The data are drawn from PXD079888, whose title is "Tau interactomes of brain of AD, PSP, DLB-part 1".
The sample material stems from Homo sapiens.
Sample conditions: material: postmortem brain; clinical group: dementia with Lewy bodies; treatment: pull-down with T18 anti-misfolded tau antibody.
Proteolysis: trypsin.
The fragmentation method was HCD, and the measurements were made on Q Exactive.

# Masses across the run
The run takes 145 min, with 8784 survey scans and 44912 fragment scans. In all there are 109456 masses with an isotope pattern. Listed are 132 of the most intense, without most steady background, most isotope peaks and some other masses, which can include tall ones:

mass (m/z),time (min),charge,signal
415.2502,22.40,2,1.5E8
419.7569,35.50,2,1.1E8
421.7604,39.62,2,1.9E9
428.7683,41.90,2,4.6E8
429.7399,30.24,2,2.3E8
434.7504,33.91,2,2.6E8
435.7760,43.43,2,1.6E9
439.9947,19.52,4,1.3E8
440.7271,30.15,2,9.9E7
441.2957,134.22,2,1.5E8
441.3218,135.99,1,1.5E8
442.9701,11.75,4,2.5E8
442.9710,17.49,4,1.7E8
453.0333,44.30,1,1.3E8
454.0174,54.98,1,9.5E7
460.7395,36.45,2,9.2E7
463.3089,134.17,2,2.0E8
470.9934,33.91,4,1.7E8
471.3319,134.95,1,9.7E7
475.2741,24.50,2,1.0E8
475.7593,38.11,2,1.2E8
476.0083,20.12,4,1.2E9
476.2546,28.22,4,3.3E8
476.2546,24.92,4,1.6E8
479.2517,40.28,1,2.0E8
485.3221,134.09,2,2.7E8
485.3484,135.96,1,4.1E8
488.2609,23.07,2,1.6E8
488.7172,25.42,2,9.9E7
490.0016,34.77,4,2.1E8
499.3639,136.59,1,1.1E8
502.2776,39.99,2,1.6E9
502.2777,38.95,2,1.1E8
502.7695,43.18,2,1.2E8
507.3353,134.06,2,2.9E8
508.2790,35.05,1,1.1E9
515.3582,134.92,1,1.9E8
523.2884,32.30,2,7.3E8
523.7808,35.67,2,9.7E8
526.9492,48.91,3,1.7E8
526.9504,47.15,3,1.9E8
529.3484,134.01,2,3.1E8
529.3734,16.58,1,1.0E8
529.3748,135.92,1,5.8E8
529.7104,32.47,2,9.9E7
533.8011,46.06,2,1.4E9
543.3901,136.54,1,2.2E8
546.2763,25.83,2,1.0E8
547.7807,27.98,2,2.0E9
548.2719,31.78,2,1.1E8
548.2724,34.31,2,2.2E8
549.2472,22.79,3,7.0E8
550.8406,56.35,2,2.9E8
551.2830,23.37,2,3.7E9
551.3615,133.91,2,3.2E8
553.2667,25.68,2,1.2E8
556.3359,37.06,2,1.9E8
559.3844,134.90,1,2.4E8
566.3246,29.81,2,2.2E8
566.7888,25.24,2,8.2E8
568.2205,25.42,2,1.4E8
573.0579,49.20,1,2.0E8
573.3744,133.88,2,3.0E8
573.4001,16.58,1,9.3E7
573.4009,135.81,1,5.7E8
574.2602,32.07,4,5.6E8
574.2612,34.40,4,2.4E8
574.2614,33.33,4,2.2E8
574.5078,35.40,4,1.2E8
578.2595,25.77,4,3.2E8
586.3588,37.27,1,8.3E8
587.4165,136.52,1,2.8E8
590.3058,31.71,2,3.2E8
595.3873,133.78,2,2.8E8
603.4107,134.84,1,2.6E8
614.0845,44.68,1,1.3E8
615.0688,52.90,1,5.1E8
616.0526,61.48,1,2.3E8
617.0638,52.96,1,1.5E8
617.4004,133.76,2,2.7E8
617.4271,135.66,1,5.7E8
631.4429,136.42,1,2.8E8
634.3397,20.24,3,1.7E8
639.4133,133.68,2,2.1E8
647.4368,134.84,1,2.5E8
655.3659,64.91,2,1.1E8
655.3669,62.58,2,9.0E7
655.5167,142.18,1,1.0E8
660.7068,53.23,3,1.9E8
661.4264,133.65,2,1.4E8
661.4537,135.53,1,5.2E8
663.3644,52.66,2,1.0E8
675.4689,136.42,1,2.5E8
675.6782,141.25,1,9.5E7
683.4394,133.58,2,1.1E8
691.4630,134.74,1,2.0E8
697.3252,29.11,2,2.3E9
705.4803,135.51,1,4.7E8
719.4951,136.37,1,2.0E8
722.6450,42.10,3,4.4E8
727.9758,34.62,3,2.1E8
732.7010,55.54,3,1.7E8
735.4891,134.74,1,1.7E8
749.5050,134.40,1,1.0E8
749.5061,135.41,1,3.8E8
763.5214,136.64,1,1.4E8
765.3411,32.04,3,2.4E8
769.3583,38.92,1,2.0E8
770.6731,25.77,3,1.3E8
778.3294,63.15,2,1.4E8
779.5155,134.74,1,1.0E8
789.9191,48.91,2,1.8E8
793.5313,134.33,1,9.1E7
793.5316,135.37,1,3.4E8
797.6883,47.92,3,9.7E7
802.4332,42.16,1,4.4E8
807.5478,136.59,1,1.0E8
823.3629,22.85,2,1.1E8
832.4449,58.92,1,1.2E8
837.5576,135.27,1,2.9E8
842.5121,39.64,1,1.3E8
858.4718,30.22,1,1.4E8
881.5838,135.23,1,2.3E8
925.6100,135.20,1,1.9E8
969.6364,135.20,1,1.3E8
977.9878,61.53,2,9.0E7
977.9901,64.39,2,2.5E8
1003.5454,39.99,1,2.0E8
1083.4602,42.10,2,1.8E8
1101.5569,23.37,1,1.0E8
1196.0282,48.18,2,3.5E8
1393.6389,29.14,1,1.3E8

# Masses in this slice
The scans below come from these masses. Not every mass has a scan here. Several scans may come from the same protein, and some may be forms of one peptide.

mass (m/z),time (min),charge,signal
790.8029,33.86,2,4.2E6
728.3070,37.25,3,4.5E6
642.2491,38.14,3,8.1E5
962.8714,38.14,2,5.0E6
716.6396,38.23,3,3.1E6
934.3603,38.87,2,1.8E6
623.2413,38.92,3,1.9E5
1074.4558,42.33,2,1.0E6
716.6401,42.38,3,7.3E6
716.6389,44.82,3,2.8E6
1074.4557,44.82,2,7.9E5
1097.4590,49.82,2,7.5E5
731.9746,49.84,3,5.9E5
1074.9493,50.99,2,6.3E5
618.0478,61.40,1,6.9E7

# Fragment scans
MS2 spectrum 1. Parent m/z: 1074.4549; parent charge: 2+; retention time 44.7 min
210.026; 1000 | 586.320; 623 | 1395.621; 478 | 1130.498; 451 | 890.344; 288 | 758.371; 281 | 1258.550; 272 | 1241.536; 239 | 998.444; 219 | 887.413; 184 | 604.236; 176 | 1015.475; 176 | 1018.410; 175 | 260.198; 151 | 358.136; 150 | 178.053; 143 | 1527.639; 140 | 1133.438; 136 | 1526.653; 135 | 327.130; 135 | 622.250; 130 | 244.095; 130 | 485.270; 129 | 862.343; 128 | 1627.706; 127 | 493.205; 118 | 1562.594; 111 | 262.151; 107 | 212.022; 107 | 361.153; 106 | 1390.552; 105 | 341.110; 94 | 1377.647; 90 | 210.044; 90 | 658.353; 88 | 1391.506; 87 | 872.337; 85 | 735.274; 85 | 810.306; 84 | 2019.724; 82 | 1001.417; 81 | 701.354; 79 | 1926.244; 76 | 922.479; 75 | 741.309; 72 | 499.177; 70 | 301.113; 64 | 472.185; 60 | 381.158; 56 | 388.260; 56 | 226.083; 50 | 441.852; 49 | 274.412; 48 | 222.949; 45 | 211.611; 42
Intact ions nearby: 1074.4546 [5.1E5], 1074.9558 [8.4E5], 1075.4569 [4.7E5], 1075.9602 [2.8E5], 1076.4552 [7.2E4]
Identified fragments:
  226.083 b2-H2O
  244.095 b2
  260.198 y2
  301.113 b3
  327.130 int TD[-18.0106]AG
  341.110 b4-NH3
  358.136 b4
  388.260 y4
  485.270 y5
  586.320 y6
  604.236 b6-H2O
  622.250 b6
  701.354 y7
  735.274 b7-H2O
  758.371 y8
  872.337 b8-H2O
  887.413 y9
  890.344 b8
  998.444 y10-NH3
  1001.417 b19++
  1015.475 y10
  1018.410 b9
  1130.498 y11
  1133.438 b10
  1241.536 y12-NH3
  1258.550 y12
  1390.552 b12
  1395.621 y13
  1526.653 y14
  1562.594 b14
  1627.706 y15
Peptide matches:
#1 DQGGYTMHQDQEGDTD[-18.0106]AGLK (probable)
Source protein: Microtubule-associated protein tau (MAPT, P10636)

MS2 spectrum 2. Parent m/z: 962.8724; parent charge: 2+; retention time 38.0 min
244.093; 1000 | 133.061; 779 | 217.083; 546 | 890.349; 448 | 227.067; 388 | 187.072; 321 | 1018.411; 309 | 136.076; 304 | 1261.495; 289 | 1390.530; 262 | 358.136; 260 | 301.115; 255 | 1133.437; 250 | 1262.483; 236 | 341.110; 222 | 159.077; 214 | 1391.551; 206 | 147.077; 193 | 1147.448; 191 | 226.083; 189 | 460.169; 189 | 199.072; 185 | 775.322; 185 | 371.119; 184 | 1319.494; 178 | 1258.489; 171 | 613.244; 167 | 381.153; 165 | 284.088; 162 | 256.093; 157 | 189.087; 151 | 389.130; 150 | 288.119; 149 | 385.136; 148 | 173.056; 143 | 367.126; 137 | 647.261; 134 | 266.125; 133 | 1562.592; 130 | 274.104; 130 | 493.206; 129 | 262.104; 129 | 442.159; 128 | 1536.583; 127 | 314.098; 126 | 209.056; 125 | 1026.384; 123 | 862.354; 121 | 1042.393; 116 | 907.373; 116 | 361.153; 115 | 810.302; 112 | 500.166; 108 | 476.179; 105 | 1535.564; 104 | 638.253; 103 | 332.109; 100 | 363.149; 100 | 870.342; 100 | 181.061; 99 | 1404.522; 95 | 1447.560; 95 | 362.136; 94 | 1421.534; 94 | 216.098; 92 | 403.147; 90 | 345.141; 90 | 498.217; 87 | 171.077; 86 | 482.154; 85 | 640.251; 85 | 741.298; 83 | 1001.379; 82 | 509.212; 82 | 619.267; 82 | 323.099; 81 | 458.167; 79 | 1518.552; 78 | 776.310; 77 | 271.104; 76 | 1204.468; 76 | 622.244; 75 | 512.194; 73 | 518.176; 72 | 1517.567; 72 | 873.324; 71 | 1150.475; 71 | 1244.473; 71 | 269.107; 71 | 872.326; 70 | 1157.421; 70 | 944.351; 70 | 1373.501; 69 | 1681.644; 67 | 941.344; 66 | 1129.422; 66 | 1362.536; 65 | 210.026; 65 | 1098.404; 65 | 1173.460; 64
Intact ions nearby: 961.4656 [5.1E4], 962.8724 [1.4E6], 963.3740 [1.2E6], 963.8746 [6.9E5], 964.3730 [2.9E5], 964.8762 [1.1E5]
Relative to scan 1, this peptide measures about 223.16 Da lighter. Recurring here: scan 1's b3, b4, b6, b8, b9, b10, b12 and b14. Shifted by that mass: scan 1's y5 to 262.104 (y3 here), y6 to 363.149 (y4 here).
Identified fragments:
  136.076 immonium Y
  147.077 y2
  216.098 a2
  226.083 b2-H2O
  227.067 b2-NH3
  244.093 b2
  256.093 int GDT-H2O
  262.104 y3
  274.104 int GDT
  284.088 b3-NH3
  288.119 int TDA
  301.115 b3
  314.098 int DTD-H2O
  332.109 int DTD
  341.110 b4-NH3
  345.141 y4-H2O
  358.136 b4
  363.149 y4
  381.153 int HQD
  389.130 int GDTD
  403.147 int EGDT
  460.169 y5-H2O
  498.217 int TMHQ
  509.212 int HQDQ
  512.194 int MHQD
  622.244 b6
  862.354 a8
  873.324 b8-NH3
  890.349 b8
  1001.379 b9-NH3
  1018.411 b9
  1133.437 b10
  1244.473 b11-NH3
  1261.495 b11
  1362.536 a12
  1373.501 b12-NH3
  1390.530 b12
  1447.560 b13
  1562.592 b14
  1681.644 y16
Peptide matches:
#1 DQGGYTMHQDQEGDTDAG (secure)
Source protein: Microtubule-associated protein tau (MAPT, P10636)

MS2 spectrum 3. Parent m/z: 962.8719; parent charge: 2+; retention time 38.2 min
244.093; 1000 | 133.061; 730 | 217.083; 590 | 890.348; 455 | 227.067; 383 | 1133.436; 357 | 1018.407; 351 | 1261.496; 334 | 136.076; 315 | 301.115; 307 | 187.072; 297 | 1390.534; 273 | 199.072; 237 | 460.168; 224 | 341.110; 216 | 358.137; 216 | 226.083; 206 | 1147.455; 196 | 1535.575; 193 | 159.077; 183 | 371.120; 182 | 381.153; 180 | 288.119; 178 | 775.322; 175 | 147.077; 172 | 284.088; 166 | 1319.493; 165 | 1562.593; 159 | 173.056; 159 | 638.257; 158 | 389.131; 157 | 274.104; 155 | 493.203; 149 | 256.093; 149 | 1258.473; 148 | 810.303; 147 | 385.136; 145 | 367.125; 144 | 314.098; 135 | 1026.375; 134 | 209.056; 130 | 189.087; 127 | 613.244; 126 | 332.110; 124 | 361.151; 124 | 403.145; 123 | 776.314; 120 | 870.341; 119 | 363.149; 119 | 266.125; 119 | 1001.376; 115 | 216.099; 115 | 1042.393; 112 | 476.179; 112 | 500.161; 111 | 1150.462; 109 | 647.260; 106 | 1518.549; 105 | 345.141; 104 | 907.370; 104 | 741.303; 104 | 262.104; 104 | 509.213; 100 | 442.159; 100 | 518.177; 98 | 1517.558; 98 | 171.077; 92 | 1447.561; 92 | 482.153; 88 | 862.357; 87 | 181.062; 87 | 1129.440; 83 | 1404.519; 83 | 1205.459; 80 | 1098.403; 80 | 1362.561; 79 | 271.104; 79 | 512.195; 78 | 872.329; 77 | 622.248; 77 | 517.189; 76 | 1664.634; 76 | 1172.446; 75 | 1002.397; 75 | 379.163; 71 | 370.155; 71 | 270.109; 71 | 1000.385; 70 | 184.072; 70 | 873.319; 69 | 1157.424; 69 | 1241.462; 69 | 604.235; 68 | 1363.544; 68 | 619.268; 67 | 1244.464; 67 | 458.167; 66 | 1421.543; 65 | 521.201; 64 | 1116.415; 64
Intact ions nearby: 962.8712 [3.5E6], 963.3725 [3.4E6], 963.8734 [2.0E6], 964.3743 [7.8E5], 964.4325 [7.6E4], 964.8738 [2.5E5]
Same precursor as scan 2 and at about the same time. Recurring here: that scan's b10, b11, b12, b13, b14, y2, y3 and y4.
Identified fragments:
  136.076 immonium Y
  147.077 y2
  159.077 int EG-CO
  173.056 int GD
  187.072 int EG
  189.087 int DT-CO
  199.072 int DT-H2O
  216.099 a2
  217.083 int DT
  226.083 b2-H2O
  227.067 b2-NH3
  244.093 b2
  256.093 int GDT-H2O
  262.104 y3
  266.125 int HQ
  270.109 int TDA-H2O
  274.104 int GDT
  284.088 b3-NH3
  288.119 int TDA
  301.115 b3
  314.098 int DTD-H2O
  332.110 int DTD
  341.110 b4-NH3
  345.141 y4-H2O
  358.137 b4
  363.149 y4
  370.155 int TMH
  379.163 int GGYT
  381.153 int HQD
  389.131 int GDTD
  403.145 int EGDT
  460.168 y5-H2O
  493.203 a5
  509.213 int HQDQ
  512.195 int MHQD
  517.189 y6-H2O
  521.201 b5
  604.235 b6-H2O
  622.248 b6
  862.357 a8
  873.319 b8-NH3
  890.348 b8
  1001.376 b9-NH3
  1018.407 b9
  1116.415 b10-NH3
  1133.436 b10
  1172.446 y11
  1244.464 b11-NH3
  1261.496 b11
  1390.534 b12
  1447.561 b13
  1562.593 b14
Peptide matches:
#1 DQGGYTMHQDQEGDTDAG (secure)
Source protein: Microtubule-associated protein tau (MAPT, P10636)

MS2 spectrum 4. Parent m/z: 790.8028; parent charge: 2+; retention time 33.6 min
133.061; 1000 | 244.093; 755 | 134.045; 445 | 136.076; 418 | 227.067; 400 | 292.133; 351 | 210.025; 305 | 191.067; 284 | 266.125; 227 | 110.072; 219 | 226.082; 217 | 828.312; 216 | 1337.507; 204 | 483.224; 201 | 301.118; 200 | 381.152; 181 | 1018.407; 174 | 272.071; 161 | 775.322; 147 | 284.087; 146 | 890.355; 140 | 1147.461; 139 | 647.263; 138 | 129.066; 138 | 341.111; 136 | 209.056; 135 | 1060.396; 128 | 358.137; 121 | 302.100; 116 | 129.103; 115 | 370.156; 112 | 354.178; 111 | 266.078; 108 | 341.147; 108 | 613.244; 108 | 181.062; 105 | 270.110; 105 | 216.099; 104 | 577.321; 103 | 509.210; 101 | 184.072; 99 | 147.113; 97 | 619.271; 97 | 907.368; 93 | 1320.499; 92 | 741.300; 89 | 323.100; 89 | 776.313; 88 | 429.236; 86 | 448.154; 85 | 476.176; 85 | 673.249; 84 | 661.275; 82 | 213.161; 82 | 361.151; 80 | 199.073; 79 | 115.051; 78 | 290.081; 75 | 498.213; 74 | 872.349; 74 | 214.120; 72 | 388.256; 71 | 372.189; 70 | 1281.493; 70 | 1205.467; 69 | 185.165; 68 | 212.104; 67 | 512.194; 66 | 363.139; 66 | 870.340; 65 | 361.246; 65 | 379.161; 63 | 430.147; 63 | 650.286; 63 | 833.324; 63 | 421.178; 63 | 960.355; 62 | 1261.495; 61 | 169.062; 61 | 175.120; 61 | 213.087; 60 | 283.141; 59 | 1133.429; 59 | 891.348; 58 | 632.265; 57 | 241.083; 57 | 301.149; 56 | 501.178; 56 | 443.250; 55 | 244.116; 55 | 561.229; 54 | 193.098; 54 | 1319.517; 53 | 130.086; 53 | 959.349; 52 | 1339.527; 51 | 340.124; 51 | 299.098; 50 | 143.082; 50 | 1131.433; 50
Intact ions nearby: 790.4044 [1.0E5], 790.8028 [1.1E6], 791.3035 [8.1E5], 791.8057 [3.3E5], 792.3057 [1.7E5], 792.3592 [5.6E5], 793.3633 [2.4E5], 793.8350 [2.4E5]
Against scan 3, the neutral mass is about 344.14 Da lighter. The peaks in common include scan 3's b2, b3, b4, b8, b9, b10 and b11. Shifted by that mass: scan 3's y11 to 828.312 (y7 here).
Identified fragments:
  110.072 immonium H
  134.045 y1
  136.076 immonium Y
  191.067 y2
  216.099 a2
  226.082 b2-H2O
  227.067 b2-NH3
  244.093 b2
  284.087 b3-NH3
  301.118 b3
  302.100 y3-H2O
  340.124 b4-H2O
  341.111 b4-NH3
  358.137 b4
  370.156 int TMH
  379.161 int GGYT
  381.152 int HQD
  498.213 int TMHQ
  509.210 int HQDQ
  512.194 int MHQD
  673.249 y6-H2O
  828.312 y7
  872.349 b8-H2O
  890.355 b8
  959.349 y8
  960.355 y8 M+1
  1018.407 b9
  1060.396 y9
  1133.429 b10
  1205.467 y10-H2O
  1261.495 b11
  1319.517 y12-H2O
  1320.499 y12-NH3
  1337.507 y12
Peptide matches:
#1 DQGGYTMHQDQEGD (secure)
Source protein: Microtubule-associated protein tau (MAPT, P10636)

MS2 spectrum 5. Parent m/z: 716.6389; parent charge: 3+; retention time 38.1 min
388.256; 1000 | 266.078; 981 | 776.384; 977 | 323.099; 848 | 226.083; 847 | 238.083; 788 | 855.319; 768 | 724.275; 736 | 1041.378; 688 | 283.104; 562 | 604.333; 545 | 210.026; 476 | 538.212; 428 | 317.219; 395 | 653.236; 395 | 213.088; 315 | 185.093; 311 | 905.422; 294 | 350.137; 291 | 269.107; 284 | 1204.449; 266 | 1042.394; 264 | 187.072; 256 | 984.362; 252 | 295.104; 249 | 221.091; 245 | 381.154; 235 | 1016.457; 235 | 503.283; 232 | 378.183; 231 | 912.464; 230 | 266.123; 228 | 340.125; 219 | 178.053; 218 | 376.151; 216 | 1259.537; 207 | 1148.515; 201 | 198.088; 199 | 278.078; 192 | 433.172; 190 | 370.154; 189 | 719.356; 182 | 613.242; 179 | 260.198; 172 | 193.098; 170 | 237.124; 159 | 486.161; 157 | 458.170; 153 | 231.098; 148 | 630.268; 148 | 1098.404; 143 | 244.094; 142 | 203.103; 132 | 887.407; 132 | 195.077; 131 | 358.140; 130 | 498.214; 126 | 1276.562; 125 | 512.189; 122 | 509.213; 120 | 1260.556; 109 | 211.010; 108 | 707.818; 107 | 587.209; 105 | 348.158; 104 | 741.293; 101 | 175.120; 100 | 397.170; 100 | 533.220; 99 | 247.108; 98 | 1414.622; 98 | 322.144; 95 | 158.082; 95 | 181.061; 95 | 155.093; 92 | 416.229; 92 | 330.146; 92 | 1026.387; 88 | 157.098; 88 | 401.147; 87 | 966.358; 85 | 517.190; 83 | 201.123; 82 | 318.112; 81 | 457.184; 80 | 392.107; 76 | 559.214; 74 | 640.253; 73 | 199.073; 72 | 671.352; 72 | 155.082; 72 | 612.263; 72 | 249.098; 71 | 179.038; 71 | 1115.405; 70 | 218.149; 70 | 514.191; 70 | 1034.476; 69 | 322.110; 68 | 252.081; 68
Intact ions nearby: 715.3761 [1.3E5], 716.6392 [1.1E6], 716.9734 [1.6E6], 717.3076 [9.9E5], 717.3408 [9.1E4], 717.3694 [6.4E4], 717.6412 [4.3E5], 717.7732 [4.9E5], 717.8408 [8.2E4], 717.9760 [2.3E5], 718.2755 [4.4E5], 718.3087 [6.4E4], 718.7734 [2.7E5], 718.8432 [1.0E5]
Identified fragments: nothing assigned
Peptide matches: no confident match

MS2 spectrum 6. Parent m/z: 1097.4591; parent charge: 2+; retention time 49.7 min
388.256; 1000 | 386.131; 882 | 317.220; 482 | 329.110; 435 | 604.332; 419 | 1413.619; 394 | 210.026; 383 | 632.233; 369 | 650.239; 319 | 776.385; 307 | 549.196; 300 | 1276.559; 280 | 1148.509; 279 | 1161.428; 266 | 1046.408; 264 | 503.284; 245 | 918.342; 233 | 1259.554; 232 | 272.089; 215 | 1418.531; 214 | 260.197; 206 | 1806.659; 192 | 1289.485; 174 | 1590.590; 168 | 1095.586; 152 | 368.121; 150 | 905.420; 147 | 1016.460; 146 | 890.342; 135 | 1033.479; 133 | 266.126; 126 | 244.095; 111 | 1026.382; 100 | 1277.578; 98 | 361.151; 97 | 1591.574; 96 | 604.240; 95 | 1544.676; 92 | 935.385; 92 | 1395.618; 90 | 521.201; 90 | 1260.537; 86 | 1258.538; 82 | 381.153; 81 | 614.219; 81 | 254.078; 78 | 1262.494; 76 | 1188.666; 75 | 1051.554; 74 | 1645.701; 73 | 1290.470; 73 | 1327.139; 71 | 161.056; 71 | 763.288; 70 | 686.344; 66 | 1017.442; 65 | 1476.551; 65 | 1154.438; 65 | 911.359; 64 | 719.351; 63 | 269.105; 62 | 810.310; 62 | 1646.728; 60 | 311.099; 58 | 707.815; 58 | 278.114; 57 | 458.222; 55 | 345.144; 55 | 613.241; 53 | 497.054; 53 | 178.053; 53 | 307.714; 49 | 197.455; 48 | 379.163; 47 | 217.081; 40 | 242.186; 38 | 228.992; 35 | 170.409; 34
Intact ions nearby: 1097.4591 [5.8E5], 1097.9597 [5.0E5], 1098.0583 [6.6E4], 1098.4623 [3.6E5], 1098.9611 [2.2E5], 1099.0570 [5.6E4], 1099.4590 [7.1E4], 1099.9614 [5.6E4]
Identified fragments:
  217.081 int DT
  242.186 y2-H2O
  244.095 a2
  254.078 b2-H2O
  260.197 y2
  266.126 int HQ
  269.105 int MH
  272.089 b2
  278.114 int GGY
  311.099 b3-H2O
  317.220 y3
  329.110 b3
  345.144 int TDAG
  368.121 b4-H2O
  379.163 int GGYT
  381.153 int HQD
  386.131 b4
  388.256 y4
  503.284 y5
  521.201 a5
  549.196 b5
  604.332 y6
  632.233 b6-H2O
  650.239 b6
  719.351 y7
  776.385 y8
  890.342 a8
  905.420 y9
  918.342 b8
  1016.460 y10-NH3
  1017.442 y19-NH3++
  1033.479 y10
  1046.408 b9
  1148.509 y11
  1161.428 b10
  1259.554 y12-NH3
  1276.559 y12
  1289.485 b11
  1395.618 y13-H2O
  1413.619 y13
  1418.531 b12
  1544.676 y14
  1590.590 b14
  1645.701 y15
  1806.659 b16
Peptide matches:
#1 [+27.9949]-DQGGYTMHQDQEGDTDAGLK (probable)
Source protein: Microtubule-associated protein tau (MAPT, P10636)

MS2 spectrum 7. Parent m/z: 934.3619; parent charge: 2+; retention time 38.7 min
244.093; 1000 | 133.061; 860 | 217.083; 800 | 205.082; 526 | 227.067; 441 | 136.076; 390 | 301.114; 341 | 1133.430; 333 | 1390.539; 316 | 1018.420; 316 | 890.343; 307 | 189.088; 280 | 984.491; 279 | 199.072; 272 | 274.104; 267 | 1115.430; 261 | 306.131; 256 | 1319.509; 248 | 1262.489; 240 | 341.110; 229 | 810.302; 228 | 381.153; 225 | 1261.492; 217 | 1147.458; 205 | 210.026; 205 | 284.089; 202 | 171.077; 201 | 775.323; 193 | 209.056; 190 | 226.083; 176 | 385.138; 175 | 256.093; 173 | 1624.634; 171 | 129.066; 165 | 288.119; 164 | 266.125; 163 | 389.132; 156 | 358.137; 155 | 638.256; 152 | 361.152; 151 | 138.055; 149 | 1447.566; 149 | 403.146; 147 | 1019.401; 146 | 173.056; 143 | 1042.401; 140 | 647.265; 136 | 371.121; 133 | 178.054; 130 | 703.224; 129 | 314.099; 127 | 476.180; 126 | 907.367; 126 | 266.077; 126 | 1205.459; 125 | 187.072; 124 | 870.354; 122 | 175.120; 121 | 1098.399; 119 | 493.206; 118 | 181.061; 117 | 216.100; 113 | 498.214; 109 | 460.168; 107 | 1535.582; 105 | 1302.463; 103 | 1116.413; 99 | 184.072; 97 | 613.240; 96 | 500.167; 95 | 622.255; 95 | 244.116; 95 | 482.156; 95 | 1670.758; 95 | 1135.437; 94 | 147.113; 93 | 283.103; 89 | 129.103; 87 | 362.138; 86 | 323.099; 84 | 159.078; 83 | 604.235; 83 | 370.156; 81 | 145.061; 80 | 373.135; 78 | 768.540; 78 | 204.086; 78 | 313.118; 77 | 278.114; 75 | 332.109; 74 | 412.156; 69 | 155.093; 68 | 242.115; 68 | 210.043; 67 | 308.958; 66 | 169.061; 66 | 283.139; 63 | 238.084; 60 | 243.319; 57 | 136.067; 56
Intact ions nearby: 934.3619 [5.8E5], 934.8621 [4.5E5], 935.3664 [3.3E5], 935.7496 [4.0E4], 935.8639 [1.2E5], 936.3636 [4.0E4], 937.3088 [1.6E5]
Relative to scan 3, the neutral mass is about 57.02 Da lighter. Shared peaks include that scan's b4, b6, b8, b9, b10, b11, b12 and b13. Moved by the same mass: that scan's y3 to 205.082 (y2 here), y4 to 306.131 (y3 here), y11 to 1115.430 (y10 here).
Identified fragments:
  136.076 immonium Y
  187.072 y2-H2O
  205.082 y2
  216.100 a2
  226.083 b2-H2O
  227.067 b2-NH3
  244.093 b2
  256.093 int GDT-H2O
  274.104 int GDT
  278.114 int GGY
  283.103 b3-H2O
  284.089 b3-NH3
  288.119 y3-H2O
  301.114 b3
  306.131 y3
  314.099 int DTD-H2O
  332.109 int DTD
  341.110 b4-NH3
  358.137 b4
  370.156 int TMH
  373.135 int DQE
  381.153 int HQD
  389.132 int GDTD
  403.146 y4-H2O
  460.168 y5-H2O
  498.214 int TMHQ
  604.235 b6-H2O
  622.255 b6
  890.343 b8
  1018.420 b9
  1098.399 y10-NH3
  1115.430 y10
  1116.413 b10-NH3
  1133.430 b10
  1261.492 b11
  1262.489 b11 M+1
  1390.539 b12
  1447.566 b13
  1624.634 y15
Peptide matches:
#1 DQGGYTMHQDQEGDTDA (secure)
Source protein: Microtubule-associated protein tau (MAPT, P10636)

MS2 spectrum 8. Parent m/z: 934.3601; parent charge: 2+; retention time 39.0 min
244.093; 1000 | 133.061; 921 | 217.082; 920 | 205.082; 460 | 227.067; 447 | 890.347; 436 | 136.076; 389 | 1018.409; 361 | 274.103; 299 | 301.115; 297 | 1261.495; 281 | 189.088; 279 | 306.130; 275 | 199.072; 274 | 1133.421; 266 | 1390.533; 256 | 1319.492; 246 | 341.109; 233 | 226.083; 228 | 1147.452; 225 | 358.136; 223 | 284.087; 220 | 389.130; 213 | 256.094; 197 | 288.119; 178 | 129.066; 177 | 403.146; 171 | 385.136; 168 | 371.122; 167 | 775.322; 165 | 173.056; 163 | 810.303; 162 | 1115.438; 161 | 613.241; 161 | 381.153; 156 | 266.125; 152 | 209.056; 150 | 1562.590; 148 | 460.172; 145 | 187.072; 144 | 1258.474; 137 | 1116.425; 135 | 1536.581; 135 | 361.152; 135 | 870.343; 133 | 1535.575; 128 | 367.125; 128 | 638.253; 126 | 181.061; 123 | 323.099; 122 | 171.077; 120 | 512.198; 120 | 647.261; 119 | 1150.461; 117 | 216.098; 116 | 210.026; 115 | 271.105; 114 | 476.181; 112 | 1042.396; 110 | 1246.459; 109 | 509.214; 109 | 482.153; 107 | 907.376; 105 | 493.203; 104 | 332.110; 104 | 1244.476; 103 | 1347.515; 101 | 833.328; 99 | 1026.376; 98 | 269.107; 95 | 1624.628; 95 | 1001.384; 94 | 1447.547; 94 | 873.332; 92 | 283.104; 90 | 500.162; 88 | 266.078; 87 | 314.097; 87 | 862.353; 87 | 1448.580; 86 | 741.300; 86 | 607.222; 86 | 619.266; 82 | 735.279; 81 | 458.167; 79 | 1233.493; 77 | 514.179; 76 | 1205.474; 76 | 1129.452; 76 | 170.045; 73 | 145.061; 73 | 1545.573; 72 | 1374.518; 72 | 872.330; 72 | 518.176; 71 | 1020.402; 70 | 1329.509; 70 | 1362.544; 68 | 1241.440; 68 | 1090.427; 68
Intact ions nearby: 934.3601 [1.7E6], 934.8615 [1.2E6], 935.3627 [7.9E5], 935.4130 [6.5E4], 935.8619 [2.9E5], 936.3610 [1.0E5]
Same precursor as scan 7 and at about the same time. Recurring here: that scan's b10, b11, b12, b13, y2, y3, y10 and y15.
Identified fragments:
  136.076 immonium Y
  145.061 int GD-CO
  173.056 int GD
  187.072 y2-H2O
  189.088 int DT-CO
  199.072 int DT-H2O
  205.082 y2
  216.098 a2
  217.082 int DT
  226.083 b2-H2O
  227.067 b2-NH3
  244.093 b2
  256.094 int GDT-H2O
  266.125 int HQ
  269.107 int MH
  274.103 int GDT
  283.104 b3-H2O
  284.087 b3-NH3
  288.119 y3-H2O
  301.115 b3
  306.130 y3
  314.097 int DTD-H2O
  332.110 int DTD
  341.109 b4-NH3
  358.136 b4
  381.153 int HQD
  389.130 int GDTD
  403.146 y4-H2O
  460.172 y5-H2O
  509.214 int HQDQ
  607.222 y6
  735.279 y7
  862.353 a8
  872.330 b8-H2O
  873.332 b8-NH3
  890.347 b8
  1001.384 b9-NH3
  1018.409 b9
  1115.438 y10
  1133.421 b10
  1233.493 a11
  1244.476 b11-NH3
  1246.459 y11
  1261.495 b11
  1329.509 y12-H2O
  1347.515 y12
  1362.544 a12
  1390.533 b12
  1447.547 b13
  1545.573 b14-NH3
  1562.590 b14
  1624.628 y15
Peptide matches:
#1 DQGGYTMHQDQEGDTDA (secure)
Source protein: Microtubule-associated protein tau (MAPT, P10636)

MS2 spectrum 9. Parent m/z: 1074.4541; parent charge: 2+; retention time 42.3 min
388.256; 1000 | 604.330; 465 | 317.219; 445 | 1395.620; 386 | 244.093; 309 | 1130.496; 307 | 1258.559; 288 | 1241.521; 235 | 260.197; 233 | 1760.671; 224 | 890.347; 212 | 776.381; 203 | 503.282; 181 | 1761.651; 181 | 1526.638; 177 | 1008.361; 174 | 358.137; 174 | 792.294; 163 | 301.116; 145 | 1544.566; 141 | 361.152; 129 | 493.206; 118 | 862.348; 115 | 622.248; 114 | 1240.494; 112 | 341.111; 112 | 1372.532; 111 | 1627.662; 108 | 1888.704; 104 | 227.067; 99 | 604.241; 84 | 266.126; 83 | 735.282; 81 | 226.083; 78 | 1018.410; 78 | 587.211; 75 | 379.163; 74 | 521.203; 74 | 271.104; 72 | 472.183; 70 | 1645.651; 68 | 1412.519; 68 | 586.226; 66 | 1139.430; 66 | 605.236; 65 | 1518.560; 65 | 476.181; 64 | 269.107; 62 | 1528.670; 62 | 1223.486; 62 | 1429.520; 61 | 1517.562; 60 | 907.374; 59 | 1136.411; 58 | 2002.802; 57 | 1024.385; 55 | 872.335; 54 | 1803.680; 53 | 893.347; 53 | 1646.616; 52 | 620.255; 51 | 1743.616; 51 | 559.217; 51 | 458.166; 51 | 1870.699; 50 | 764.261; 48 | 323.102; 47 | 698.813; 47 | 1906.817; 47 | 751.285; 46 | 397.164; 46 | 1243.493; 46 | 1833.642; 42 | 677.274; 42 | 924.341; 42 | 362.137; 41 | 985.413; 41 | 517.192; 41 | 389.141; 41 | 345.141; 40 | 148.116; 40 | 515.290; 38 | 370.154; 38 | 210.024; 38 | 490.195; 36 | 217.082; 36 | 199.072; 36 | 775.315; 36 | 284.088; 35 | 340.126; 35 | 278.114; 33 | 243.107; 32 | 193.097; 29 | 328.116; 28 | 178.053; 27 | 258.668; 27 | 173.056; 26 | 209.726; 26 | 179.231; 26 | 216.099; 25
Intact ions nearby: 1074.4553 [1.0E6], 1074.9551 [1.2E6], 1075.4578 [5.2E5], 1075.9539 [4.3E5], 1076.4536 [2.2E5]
The same precursor as scan 1, but 2 min earlier. A modification may sit on another residue here, which would move the fragments between the two sites. The peaks in common include scan 1's b8, b9, y2, y4, y11, y12, y13 and y14.
Identified fragments:
  173.056 int GD
  199.072 int DT-H2O
  216.099 a2
  217.082 int DT
  226.083 b2-H2O
  227.067 b2-NH3
  243.107 int QGG
  244.093 b2
  260.197 y2
  266.126 int HQ
  269.107 int MH
  278.114 int GGY
  284.088 b3-NH3
  301.116 b3
  317.219 y3
  340.126 b4-H2O
  341.111 b4-NH3
  345.141 int TDAG
  358.137 b4
  370.154 int TMH
  379.163 int GGYT
  388.256 y4
  397.164 int MHQ
  493.206 a5
  503.282 y5
  521.203 b5
  604.241 b6-H2O
  604.330 y6
  622.248 b6
  735.282 b7-H2O
  776.381 y8
  862.348 a8
  872.335 b8-H2O
  890.347 b8
  1018.410 b9
  1130.496 y11
  1241.521 y12-NH3
  1243.493 b11
  1258.559 y12
  1372.532 b12
  1395.620 y13
  1412.519 b13-NH3
  1526.638 y14
  1544.566 b14
  1743.616 b16-NH3
  1760.671 b16
  1870.699 b18-H2O
  1888.704 b18
Peptide matches:
#1 DQGGYTMHQD[-18.0106]QEGDTDAGLK (probable)
Source protein: Microtubule-associated protein tau (MAPT, P10636)

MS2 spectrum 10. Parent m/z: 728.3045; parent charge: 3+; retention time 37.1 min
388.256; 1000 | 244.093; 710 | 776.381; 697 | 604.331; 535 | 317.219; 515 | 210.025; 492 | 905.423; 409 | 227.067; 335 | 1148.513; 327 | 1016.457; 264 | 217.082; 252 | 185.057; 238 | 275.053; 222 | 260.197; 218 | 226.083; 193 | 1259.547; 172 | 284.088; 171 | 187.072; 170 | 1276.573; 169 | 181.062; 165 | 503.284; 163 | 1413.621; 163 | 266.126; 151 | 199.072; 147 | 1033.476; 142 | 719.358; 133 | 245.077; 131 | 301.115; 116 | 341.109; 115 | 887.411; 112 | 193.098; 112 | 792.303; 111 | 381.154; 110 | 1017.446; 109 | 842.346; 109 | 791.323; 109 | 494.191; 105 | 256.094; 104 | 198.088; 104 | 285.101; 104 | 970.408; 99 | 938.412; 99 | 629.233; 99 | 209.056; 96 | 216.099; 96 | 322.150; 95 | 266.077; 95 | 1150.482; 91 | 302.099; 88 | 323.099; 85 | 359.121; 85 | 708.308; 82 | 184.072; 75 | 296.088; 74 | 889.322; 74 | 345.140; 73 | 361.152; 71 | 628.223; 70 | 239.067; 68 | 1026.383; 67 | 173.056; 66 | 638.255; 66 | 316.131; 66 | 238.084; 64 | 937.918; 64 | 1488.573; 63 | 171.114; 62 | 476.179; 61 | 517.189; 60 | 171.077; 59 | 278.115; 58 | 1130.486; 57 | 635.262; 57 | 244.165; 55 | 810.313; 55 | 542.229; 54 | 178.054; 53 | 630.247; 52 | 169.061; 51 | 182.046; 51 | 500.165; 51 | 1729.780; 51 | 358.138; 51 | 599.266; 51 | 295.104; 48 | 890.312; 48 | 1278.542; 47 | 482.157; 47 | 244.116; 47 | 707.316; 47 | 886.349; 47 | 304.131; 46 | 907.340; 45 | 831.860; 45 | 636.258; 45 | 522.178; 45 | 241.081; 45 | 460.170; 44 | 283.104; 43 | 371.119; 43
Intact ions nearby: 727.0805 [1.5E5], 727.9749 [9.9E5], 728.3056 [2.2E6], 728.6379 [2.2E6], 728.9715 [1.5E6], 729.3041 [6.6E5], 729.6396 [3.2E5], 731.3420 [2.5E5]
Identified fragments:
  169.061 int EG-H2O
  171.114 int GL
  173.056 int GD
  187.072 int EG
  199.072 int DT-H2O
  216.099 a2
  217.082 int DT
  226.083 b2-H2O
  227.067 b2-NH3
  244.093 b2
  260.197 y2
  266.126 int HQ
  278.115 int GGY
  283.104 b3-H2O
  284.088 b3-NH3
  285.101 int M[+15.9949]H
  301.115 b3
  302.099 int EGD
  317.219 y3
  341.109 b4-NH3
  345.140 int TDAG
  358.138 b4
  381.154 int HQD
  388.256 y4
  503.284 y5
  604.331 y6
  630.247 b11-H2O++
  707.316 y13++
  719.358 y7
  776.381 y8
  842.346 b8-CH4SO
  887.411 y9-H2O
  889.322 b8-NH3
  905.423 y9
  970.408 b9-CH4SO
  1016.457 y10-NH3
  1033.476 y10
  1148.513 y11
  1259.547 y12-NH3
  1276.573 y12
  1413.621 y13
Peptide matches:
#1 DQGGYTM[+15.9949]HQDQEGDTDAGLK picked at isotope +1 (outside chance)
#2 DQ[+0.9840]GGYTM[+15.9949]HQDQEGDTDAGLK (outside chance)
Source protein: Microtubule-associated protein tau (MAPT, P10636), if the peptide is right

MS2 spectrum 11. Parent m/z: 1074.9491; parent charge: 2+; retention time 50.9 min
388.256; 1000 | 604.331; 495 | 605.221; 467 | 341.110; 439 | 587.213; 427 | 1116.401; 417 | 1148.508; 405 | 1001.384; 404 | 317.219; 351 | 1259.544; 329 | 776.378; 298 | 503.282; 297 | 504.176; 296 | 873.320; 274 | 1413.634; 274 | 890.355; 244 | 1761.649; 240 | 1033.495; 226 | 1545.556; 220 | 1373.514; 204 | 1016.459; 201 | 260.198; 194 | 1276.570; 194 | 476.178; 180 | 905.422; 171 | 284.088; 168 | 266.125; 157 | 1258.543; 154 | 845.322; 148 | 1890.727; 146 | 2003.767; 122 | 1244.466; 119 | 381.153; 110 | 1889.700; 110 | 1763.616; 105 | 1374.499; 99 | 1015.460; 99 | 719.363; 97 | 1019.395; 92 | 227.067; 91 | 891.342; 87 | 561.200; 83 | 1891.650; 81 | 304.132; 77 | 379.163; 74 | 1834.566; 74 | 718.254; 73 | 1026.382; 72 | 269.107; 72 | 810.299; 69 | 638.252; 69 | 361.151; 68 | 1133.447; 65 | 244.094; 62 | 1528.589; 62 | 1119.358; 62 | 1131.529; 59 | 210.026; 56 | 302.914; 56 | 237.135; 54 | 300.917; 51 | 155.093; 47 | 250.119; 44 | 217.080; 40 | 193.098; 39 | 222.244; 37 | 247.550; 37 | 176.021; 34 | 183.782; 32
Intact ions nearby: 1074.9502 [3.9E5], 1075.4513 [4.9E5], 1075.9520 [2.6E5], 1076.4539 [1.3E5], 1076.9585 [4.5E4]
Against scan 9, this peptide measures about 0.99 Da heavier. The peaks in common include that scan's y2, y3, y4, y5, y6 and y8. Shifted by that mass: that scan's b11 to 1244.466, b12 to 1373.514, b14 to 1545.556, b16 to 1761.649, b18 to 1889.700.
Identified fragments:
  217.080 int DT
  227.067 b2
  244.094 int QD
  260.198 y2
  266.125 int HQ
  269.107 int MH
  284.088 b3
  317.219 y3
  341.110 b4
  379.163 int GGYT
  381.153 int HQD
  388.256 y4
  476.178 a5
  503.282 y5
  504.176 b5
  587.213 b6-H2O
  604.331 y6
  605.221 b6
  718.254 b7-H2O
  719.363 y7
  776.378 y8
  845.322 a8
  873.320 b8
  905.422 y9
  1001.384 b9
  1015.460 y10-H2O
  1016.459 y10-NH3
  1116.401 b10
  1148.508 y11
  1244.466 b11
  1258.543 y12-H2O
  1259.544 y12-NH3
  1276.570 y12
  1373.514 b12
  1413.634 y13
  1545.556 b14
  1761.649 b16
  1889.700 b18
Peptide matches:
#1 DQ[-17.0265]GGYTMHQDQEGDTDAGLK (favoured)
Source protein: Microtubule-associated protein tau (MAPT, P10636), if the peptide is right

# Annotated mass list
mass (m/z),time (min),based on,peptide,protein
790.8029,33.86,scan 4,DQGGYTMHQDQEGD,MAPT
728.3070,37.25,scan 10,DQGGYTM[+15.9949]HQDQEGDTDAGLK picked at isotope +1 (only a guess),"MAPT, if the peptide is right"
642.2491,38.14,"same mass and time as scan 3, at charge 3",DQGGYTMHQDQEGDTDAG,MAPT
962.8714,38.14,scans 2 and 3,DQGGYTMHQDQEGDTDAG,MAPT
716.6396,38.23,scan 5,unknown,-
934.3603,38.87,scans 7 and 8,DQGGYTMHQDQEGDTDA,MAPT
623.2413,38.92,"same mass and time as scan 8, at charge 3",DQGGYTMHQDQEGDTDA,MAPT
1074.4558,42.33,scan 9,DQGGYTMHQD[-18.0106]QEGDTDAGLK,MAPT
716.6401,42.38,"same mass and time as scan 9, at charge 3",DQGGYTMHQD[-18.0106]QEGDTDAGLK,MAPT
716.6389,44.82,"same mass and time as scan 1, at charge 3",DQGGYTMHQDQEGDTD[-18.0106]AGLK,MAPT
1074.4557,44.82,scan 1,DQGGYTMHQDQEGDTD[-18.0106]AGLK,MAPT
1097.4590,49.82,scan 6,[+27.9949]-DQGGYTMHQDQEGDTDAGLK,MAPT
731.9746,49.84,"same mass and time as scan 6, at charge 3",[+27.9949]-DQGGYTMHQDQEGDTDAGLK,MAPT
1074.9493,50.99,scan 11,DQ[-17.0265]GGYTMHQDQEGDTDAGLK (uncertain),"MAPT, if the peptide is right"
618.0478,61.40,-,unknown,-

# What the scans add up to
- Scans 1, 2, 3, 4, 6, 7, 8 and 9: 4 peptides of Microtubule-associated protein tau (MAPT, P10636). These scans cover residues 25-44 of its 758 residues. Scans 10 and 11 may belong here too.